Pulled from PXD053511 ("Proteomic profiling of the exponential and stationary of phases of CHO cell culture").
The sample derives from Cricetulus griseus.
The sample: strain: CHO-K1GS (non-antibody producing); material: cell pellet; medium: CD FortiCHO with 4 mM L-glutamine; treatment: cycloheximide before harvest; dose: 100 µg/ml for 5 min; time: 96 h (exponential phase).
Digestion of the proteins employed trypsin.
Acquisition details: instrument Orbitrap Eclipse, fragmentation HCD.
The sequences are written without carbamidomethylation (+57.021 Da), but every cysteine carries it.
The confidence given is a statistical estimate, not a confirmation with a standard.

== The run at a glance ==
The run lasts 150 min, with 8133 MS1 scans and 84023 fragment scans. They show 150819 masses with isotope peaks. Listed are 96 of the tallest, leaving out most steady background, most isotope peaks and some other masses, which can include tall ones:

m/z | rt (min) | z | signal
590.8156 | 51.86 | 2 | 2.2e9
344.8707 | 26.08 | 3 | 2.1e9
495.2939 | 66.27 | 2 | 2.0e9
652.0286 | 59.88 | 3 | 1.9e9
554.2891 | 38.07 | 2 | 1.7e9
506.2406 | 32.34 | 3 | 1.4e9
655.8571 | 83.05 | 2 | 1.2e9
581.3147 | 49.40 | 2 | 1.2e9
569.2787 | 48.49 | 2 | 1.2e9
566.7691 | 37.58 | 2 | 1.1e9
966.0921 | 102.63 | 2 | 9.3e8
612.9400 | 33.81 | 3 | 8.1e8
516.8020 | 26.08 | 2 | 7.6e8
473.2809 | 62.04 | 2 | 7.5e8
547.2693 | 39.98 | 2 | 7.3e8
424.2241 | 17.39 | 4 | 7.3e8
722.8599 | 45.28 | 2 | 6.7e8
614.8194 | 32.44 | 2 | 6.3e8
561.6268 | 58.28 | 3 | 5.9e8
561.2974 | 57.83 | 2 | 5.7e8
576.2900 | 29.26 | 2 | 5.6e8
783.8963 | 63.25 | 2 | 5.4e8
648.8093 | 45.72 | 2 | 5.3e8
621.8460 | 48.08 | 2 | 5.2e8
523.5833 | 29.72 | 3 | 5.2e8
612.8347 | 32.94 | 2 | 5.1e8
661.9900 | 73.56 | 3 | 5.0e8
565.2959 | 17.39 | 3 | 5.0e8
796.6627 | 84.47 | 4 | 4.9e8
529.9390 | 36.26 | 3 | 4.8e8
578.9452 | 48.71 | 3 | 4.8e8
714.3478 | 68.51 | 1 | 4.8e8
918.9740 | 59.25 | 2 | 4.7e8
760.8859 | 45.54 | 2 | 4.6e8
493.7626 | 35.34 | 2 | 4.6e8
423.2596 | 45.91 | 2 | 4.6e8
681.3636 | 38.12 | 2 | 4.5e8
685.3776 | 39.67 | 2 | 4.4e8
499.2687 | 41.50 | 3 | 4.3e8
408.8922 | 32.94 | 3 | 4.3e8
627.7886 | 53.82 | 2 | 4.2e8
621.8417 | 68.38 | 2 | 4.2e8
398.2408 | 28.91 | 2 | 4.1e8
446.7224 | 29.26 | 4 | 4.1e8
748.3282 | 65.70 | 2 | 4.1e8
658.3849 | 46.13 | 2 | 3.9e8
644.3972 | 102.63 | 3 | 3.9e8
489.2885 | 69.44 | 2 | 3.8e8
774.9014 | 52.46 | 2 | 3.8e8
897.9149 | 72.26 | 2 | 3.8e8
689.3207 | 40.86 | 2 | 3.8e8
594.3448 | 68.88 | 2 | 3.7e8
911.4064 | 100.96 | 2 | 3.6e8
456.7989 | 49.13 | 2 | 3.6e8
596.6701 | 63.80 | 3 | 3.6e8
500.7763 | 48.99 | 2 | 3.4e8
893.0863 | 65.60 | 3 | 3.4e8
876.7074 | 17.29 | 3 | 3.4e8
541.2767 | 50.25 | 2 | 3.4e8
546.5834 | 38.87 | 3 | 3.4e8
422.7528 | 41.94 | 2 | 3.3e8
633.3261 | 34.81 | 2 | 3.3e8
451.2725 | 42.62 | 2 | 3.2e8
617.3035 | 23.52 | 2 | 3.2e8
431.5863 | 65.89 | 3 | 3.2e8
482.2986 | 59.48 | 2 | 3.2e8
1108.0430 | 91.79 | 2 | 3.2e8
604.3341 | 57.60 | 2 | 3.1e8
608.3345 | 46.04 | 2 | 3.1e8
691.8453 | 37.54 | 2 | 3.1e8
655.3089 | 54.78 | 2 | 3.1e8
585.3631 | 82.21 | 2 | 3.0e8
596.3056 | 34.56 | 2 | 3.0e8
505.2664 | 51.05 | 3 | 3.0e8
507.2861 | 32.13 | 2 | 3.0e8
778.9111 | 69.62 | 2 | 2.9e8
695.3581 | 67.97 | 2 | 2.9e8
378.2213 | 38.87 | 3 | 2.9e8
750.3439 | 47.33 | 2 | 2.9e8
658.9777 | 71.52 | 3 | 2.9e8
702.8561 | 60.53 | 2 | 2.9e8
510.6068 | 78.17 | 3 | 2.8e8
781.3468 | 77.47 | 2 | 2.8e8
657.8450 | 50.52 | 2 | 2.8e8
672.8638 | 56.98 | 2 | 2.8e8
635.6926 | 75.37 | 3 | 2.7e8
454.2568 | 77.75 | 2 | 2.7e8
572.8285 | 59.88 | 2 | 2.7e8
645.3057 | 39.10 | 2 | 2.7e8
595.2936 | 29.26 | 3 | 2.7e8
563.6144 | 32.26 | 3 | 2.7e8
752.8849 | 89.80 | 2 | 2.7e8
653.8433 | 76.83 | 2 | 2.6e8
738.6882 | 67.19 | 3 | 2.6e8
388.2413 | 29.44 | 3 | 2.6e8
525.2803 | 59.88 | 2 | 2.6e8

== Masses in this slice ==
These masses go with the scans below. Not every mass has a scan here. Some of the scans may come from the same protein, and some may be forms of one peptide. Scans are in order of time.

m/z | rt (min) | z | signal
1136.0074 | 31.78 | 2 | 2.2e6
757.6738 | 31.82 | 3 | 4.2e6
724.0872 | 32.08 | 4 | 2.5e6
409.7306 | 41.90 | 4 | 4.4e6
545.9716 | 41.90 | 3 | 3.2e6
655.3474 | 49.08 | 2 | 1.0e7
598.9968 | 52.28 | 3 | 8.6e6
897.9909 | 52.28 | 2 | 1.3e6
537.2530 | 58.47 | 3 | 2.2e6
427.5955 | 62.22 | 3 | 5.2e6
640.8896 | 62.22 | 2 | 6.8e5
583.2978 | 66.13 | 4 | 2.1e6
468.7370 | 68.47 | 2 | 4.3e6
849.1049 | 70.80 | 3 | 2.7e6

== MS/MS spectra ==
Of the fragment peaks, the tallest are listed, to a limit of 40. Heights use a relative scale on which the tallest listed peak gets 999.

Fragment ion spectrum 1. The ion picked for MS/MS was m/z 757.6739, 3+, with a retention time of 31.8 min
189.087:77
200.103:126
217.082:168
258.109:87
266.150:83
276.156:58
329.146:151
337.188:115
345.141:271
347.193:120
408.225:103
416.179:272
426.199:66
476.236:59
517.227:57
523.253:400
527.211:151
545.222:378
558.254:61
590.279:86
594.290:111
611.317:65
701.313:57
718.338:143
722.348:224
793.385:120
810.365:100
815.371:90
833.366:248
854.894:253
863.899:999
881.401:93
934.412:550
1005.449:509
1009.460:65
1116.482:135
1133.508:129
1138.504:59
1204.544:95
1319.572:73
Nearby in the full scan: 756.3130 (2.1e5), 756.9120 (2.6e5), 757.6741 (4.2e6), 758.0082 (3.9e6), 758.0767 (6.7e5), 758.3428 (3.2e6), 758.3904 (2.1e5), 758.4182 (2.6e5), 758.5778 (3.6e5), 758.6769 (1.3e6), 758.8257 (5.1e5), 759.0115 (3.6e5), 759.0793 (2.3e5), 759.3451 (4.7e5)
Peak assignments: 276.156 [y2], 347.193 [y3], 476.236 [y4], 590.279 [y5], 718.338 [y6], 833.366 [y7], 934.412 [y8], 1005.449 [y9], 1133.508 [y10], 1204.544 [y11], 1319.572 [y12], 815.371 [y16 2+], 863.899 [y17 2+], 217.082 [b2], 345.141 [b3], 416.179 [b4], 545.222 [b5], 810.365 [b8], 881.401 [b9], 1138.504 [b12], 701.313 [y6-NH3], 1116.482 [y10-NH3], 558.254 [y10-H2O 2+], 854.894 [y17-H2O 2+], 527.211 [b5-H2O], 189.087 [a2], 517.227 [a5], 200.103 [int QA], 258.109 [int EQ], 266.150 [int PPA], 329.146 [int EQA], 337.188 [int PPAA], 408.225 [int PPAAA], 426.199 [int QAEP], 523.253 [int PPAAAD]
Interpretation: SEQAEPPAAADAQATDQNEAEK
Certainty: 0.99

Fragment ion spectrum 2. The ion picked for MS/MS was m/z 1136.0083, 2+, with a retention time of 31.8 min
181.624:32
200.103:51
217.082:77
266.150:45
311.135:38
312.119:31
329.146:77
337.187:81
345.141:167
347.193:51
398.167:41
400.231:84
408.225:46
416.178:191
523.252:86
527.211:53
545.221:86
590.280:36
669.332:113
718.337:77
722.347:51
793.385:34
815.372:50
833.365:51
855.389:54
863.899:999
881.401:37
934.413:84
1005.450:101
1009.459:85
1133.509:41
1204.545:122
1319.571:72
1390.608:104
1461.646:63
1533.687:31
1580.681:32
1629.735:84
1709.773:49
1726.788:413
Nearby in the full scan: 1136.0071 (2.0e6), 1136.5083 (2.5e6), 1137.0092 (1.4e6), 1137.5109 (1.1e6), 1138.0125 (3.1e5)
The same neutral mass as scan 1, at another charge and at about the same time. Recurring here: that scan's y7, y8, y9, y10, y11, y12, y16 2+ and y17 2+.
Peak assignments: 347.193 [y3], 590.280 [y5], 718.337 [y6], 833.365 [y7], 934.413 [y8], 1005.450 [y9], 1133.509 [y10], 1204.545 [y11], 1319.571 [y12], 1390.608 [y13], 1461.646 [y14], 1629.735 [y16], 815.372 [y16 2+], 1726.788 [y17], 863.899 [y17 2+], 217.082 [b2], 345.141 [b3], 416.178 [b4], 545.221 [b5], 881.401 [b9], 1709.773 [y17-NH3], 855.389 [y17-NH3 2+], 398.167 [b4-H2O], 527.211 [b5-H2O], 200.103 [int QA], 266.150 [int PPA], 311.135 [int EQA-H2O], 329.146 [int EQA], 337.187 [int PPAA], 408.225 [int PPAAA], 523.252 [int PPAAAD]
Interpretation: SEQAEPPAAADAQATDQNEAEK
Certainty: 0.99

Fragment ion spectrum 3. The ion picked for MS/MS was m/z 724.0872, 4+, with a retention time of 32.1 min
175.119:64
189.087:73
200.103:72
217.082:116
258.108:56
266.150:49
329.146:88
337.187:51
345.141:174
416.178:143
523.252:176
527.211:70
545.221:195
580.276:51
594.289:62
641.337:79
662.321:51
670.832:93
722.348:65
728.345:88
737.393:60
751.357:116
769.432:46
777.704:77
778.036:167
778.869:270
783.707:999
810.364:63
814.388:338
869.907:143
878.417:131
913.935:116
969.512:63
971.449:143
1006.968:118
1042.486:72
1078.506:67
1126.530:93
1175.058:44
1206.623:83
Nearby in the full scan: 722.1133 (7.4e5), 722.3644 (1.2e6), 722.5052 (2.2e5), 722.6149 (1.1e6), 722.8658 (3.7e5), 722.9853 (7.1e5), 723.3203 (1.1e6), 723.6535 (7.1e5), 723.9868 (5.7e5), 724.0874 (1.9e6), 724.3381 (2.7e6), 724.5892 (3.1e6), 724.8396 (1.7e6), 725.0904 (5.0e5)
Against scan 2, this peptide measures about 622.32 Da heavier. The peaks in common include scan 2's b2, b3, b4 and b5. Moved by the same mass, divided by the ion's charge: that scan's y3 to 969.512 (y8 here), y16 2+ to 1126.530 (y21 2+ here), y17 2+ to 1175.058 (y22 2+ here).
Peak assignments: 175.119 [y1], 641.337 [y5], 769.432 [y6], 969.512 [y8], 670.832 [y11 2+], 728.345 [y12 2+], 778.869 [y13 2+], 814.388 [y14 2+], 878.417 [y15 2+], 913.935 [y16 2+], 971.449 [y17 2+], 1006.968 [y18 2+], 1042.486 [y19 2+], 1126.530 [y21 2+], 751.357 [y21 3+], 1175.058 [y22 2+], 783.707 [y22 3+], 217.082 [b2], 345.141 [b3], 416.178 [b4], 545.221 [b5], 810.364 [b8], 662.321 [y11-NH3 2+], 869.907 [y15-NH3 2+], 527.211 [b5-H2O], 189.087 [a2], 200.103 [int QA], 258.108 [int EQ], 266.150 [int PPA], 329.146 [int EQA], 337.187 [int PPAA], 523.252 [int PPAAAD]
Interpretation: SEQAEPPAAADAQATDQNEAEKSHLER
Certainty: 0.99

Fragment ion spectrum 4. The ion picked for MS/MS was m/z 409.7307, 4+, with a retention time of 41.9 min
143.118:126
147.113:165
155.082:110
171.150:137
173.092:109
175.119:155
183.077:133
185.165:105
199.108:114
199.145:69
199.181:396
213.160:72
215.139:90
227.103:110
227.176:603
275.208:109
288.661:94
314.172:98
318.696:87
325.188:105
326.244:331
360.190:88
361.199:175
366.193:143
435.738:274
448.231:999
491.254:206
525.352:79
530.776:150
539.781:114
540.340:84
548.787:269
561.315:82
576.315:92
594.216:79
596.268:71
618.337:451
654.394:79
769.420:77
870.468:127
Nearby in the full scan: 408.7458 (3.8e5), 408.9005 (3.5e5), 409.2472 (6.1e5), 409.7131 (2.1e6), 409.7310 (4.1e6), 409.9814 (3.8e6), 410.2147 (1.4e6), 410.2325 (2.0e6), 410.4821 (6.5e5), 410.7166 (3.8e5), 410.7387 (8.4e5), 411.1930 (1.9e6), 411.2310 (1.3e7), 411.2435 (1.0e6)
Peak assignments: 147.113 [y1], 275.208 [y2], 525.352 [y4], 654.394 [y5], 769.420 [y6], 870.468 [y7], 435.738 [y7 2+], 548.787 [y9 2+], 366.193 [y9 3+], 227.176 [b2], 326.244 [b3], 540.340 [b5], 318.696 [y5-H2O 2+], 491.254 [y8-H2O 2+], 539.781 [y9-H2O 2+], 199.181 [a2], 171.150 [int VV-CO], 185.165 [int LV-CO], 199.108 [int PE-CO], 199.145 [int VV], 213.160 [int LV], 227.103 [int PE], 314.172 [int VVD]
Interpretation: LLVVDPETDEHLKK
Certainty: 0.99

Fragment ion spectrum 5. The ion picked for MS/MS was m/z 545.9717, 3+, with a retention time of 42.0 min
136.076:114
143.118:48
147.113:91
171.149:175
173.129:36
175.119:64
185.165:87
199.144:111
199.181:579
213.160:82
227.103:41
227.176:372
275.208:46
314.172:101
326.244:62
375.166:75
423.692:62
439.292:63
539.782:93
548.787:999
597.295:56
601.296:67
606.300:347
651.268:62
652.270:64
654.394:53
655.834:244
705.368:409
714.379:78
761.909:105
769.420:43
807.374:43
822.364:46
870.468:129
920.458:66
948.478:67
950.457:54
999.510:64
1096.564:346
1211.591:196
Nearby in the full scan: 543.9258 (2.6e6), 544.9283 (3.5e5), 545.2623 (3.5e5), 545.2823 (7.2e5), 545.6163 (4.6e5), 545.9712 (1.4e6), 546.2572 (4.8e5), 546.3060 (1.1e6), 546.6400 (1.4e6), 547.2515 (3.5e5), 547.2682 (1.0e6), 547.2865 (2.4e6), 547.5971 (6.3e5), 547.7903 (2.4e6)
Same neutral mass as scan 4, at another charge and at about the same time. Shared peaks include scan 4's b2, b3, y1, y2, y5, y6, y7 and y9 2+.
Peak assignments: 147.113 [y1], 275.208 [y2], 654.394 [y5], 769.420 [y6], 870.468 [y7], 999.510 [y8], 1096.564 [y9], 548.787 [y9 2+], 1211.591 [y10], 606.300 [y10 2+], 655.834 [y11 2+], 705.368 [y12 2+], 761.909 [y13 2+], 227.176 [b2], 326.244 [b3], 539.782 [y9-H2O 2+], 597.295 [y10-H2O 2+], 199.181 [a2], 171.149 [int VV-CO], 185.165 [int LV-CO], 199.144 [int VV], 213.160 [int LV], 227.103 [int PE], 314.172 [int VVD]
Interpretation: LLVVDPETDEHLKK
Certainty: 0.99

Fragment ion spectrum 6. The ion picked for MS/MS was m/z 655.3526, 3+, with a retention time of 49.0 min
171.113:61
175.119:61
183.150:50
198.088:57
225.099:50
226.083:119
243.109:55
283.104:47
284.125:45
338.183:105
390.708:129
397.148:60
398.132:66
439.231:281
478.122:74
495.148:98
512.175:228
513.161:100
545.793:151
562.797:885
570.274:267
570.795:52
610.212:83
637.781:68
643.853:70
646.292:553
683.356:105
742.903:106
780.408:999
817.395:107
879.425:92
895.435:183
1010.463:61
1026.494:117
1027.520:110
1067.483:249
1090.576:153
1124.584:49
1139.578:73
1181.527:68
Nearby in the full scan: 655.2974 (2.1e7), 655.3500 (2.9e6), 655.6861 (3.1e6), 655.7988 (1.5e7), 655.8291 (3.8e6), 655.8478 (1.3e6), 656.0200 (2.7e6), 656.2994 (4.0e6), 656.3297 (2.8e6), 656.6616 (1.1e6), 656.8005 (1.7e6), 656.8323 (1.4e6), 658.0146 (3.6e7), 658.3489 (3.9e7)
Peak assignments: 175.119 [y1], 1090.576 [y10], 545.793 [y10 2+], 643.853 [y12 2+], 742.903 [y14 2+], 284.125 [b3]
Interpretation: APDPVPTPVPGSAQLHQPR
Certainty: 0.90
Another precursor seems to contribute: QNGDDPLMTYR, 2+, precursor 655.30. Ions: 243.109 [b2], 338.183 [y2], 439.231 [y3], 570.274 [y4], 683.356 [y5], 780.408 [y6], 895.435 [y7], 1010.463 [y8], 1067.483 [y9], 1181.527 [y10]

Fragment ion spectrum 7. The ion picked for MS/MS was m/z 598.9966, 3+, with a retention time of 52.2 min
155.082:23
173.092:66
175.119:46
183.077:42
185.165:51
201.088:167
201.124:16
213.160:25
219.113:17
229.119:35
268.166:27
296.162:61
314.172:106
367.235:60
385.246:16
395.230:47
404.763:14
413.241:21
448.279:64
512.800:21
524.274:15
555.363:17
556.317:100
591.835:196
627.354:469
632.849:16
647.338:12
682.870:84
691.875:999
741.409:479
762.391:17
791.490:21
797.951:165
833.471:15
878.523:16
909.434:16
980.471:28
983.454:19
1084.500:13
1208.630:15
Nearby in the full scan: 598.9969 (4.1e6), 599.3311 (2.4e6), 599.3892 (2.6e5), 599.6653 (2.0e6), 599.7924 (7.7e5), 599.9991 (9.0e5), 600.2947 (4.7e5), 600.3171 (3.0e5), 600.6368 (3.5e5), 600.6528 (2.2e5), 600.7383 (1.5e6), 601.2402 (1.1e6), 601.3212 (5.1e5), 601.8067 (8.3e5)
Peak assignments: 175.119 [y1], 555.363 [y5], 404.763 [y7 2+], 448.279 [y8 2+], 512.800 [y9 2+], 556.317 [y10 2+], 591.835 [y11 2+], 627.354 [y12 2+], 691.875 [y13 2+], 741.409 [y14 2+], 797.951 [y15 2+], 833.471 [y16 2+], 201.088 [b2], 314.172 [b3], 413.241 [b4], 791.490 [y7-NH3], 878.523 [y8-NH3], 682.870 [y13-H2O 2+], 183.077 [b2-H2O], 296.162 [b3-H2O], 395.230 [b4-H2O], 524.274 [b5-H2O], 173.092 [a2], 385.246 [a4], 185.165 [int LV-CO], 201.124 [int VE-CO], 213.160 [int LV], 229.119 [int VE]
Interpretation: EALVEAASESPRPALVR
Certainty: 0.99

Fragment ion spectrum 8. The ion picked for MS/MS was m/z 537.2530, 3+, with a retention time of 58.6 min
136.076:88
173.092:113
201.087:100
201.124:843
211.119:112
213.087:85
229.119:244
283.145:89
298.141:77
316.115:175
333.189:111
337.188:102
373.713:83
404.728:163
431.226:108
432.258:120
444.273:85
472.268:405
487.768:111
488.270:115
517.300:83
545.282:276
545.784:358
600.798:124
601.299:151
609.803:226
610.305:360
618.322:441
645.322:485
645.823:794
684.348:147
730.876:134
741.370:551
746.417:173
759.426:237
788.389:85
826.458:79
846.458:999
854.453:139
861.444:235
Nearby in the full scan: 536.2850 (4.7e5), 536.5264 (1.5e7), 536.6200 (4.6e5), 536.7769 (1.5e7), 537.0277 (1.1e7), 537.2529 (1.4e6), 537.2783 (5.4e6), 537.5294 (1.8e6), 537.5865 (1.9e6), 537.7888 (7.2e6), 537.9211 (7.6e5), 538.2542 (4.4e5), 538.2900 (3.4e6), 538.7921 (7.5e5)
Peak assignments: 283.145 [a2], 136.076 [imm Y]
Interpretation: YFTWEEVAQHSGR
Certainty: 0.60
Another precursor seems to contribute: ARPFPDGLAEDIDKGEVSAR, 4+, precursor 536.53. Ions: 333.189 [y3], 432.258 [y4], 472.268 [b4], 618.322 [y6], 684.348 [b6], 741.370 [b7], 746.417 [y7], 854.453 [b8], 861.444 [y8]

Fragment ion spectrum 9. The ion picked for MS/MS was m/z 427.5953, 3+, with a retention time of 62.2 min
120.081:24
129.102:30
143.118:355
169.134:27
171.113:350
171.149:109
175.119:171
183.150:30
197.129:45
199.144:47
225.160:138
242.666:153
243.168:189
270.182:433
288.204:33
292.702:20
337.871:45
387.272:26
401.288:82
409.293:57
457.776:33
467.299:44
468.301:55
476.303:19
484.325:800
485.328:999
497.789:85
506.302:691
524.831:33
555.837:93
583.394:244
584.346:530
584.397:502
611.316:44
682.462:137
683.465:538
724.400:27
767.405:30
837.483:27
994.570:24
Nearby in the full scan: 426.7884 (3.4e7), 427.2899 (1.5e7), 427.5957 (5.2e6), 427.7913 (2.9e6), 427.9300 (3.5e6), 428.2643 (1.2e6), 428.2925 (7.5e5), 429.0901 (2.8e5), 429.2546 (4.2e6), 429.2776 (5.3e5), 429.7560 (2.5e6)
Peak assignments: 175.119 [y1], 288.204 [y2], 401.288 [y3], 457.776 [y7 2+], 506.302 [y8 2+], 337.871 [y8 3+], 555.837 [y9 2+], 584.346 [y10 2+], 171.113 [b2], 270.182 [b3], 994.570 [y8-NH3], 497.789 [y8-NH3 2+], 143.118 [a2], 611.316 [int PIRED], 724.400 [int PIREDL]
Interpretation: LGVPIREDLLR
Certainty: 0.99

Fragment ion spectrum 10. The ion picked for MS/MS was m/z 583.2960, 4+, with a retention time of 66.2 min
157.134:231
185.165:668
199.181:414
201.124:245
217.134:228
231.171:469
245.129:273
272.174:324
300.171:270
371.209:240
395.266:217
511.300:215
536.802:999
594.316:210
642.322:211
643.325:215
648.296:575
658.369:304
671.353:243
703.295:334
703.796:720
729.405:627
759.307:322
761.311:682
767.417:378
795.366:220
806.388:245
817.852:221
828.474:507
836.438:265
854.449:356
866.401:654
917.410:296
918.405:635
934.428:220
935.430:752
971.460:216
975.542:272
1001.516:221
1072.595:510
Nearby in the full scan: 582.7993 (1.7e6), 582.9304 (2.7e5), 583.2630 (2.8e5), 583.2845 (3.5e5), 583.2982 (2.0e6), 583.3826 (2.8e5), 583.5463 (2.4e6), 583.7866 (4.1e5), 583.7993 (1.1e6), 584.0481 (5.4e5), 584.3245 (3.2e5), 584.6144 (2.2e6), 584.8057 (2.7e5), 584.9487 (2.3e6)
Peak assignments: 511.300 [y4], 658.369 [y5], 729.405 [y6], 828.474 [y7], 975.542 [y8], 1072.595 [y9], 536.802 [y9 2+], 594.316 [y10 2+], 671.353 [b6], 971.460 [b9], 185.165 [a2]
Interpretation: VISHYAGQDATDPFVAFHINK
Certainty: 0.90

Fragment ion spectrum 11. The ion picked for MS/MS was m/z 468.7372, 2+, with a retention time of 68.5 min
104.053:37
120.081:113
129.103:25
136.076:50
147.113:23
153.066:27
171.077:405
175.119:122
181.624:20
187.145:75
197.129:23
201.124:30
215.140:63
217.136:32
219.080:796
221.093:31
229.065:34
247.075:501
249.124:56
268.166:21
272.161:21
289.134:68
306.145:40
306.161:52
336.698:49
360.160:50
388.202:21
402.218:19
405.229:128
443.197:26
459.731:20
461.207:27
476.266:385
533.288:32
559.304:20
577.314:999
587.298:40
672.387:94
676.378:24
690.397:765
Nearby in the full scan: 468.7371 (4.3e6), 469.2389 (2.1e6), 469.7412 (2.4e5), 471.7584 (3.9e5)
Peak assignments: 175.119 [y1], 306.161 [y2], 405.229 [y3], 476.266 [y4], 577.314 [y5], 690.397 [y6], 247.075 [b2], 360.160 [b3], 461.207 [b4], 289.134 [y2-NH3], 388.202 [y3-NH3], 559.304 [y5-H2O], 672.387 [y6-H2O], 336.698 [y6-H2O 2+], 402.218 [y7-H2O 2+], 229.065 [b2-H2O], 443.197 [b4-H2O], 219.080 [a2], 459.731 [parent-H2O 2+], 187.145 [int LT-CO], 197.129 [int LT-H2O], 215.140 [int LT], 272.161 [int TAV], 104.053 [imm M]
Interpretation: DMLTAVMR
Certainty: 0.99

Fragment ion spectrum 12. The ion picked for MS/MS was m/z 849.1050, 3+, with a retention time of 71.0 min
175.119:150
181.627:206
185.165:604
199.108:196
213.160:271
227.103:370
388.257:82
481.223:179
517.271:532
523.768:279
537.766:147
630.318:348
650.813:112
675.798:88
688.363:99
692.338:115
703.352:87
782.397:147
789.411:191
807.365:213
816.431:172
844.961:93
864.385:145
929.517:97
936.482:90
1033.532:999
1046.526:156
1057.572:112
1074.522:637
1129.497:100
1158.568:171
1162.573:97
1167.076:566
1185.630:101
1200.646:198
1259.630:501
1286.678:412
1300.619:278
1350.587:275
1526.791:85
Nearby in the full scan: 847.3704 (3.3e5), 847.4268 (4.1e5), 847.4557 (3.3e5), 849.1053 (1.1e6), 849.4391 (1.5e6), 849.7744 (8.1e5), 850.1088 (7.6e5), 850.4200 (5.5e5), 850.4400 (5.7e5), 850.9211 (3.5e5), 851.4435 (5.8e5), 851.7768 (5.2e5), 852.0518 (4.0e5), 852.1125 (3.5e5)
Peak assignments: 388.257 [y3], 688.363 [y6], 789.411 [y7], 936.482 [y8], 1033.532 [y9], 517.271 [y9 2+], 1162.573 [y10], 1259.630 [y11], 630.318 [y11 2+], 1526.791 [y14], 1167.076 [y21 2+], 213.160 [b2], 1286.678 [b12], 1158.568 [y21-NH3 2+], 185.165 [a2], 199.108 [int PE-CO], 227.103 [int PE], 692.338 [int PSQEHL]
Interpretation: VIPSQEHLDGPLPEPFTNGEIQK
Certainty: 0.90

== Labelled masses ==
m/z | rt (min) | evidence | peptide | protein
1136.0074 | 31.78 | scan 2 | SEQAEPPAAADAQATDQNEAEK | Slc9a3r1
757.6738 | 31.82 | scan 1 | SEQAEPPAAADAQATDQNEAEK | Slc9a3r1
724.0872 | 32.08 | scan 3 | SEQAEPPAAADAQATDQNEAEKSHLER | Slc9a3r1
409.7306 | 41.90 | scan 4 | LLVVDPETDEHLKK | Slc9a3r1
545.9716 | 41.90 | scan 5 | LLVVDPETDEHLKK | Slc9a3r1
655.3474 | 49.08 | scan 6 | APDPVPTPVPGSAQLHQPR | Fads1
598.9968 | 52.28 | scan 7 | EALVEAASESPRPALVR | Slc9a3r1
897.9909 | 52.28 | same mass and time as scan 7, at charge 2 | EALVEAASESPRPALVR | Slc9a3r1
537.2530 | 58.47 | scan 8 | YFTWEEVAQHSGR (uncertain) | Fads1, if the peptide is right
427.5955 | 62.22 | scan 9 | LGVPIREDLLR | Slc9a3r1
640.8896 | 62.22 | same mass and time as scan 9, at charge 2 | LGVPIREDLLR | Slc9a3r1
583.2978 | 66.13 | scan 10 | VISHYAGQDATDPFVAFHINK | Fads1
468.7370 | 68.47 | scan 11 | DMLTAVMR | Hmgcl
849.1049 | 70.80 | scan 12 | VIPSQEHLDGPLPEPFTNGEIQK | Slc9a3r1

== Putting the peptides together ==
- Scans 1, 2, 3, 4, 5, 7, 9 and 12: 6 peptides of Na(+)/H(+) exchange regulatory cofactor NHE-RF (Slc9a3r1, G3GTH2). These scans cover residues 88-112, 116-142, 239-261 and 266-282 of its 354 residues.
- Scans 6 and 10: 2 peptides of Acyl-CoA (8-3)-desaturase (Fads1, A0A8C2MI09). These scans cover residues 2-20 and 61-81 of its 447 residues. Scan 8 may belong here too.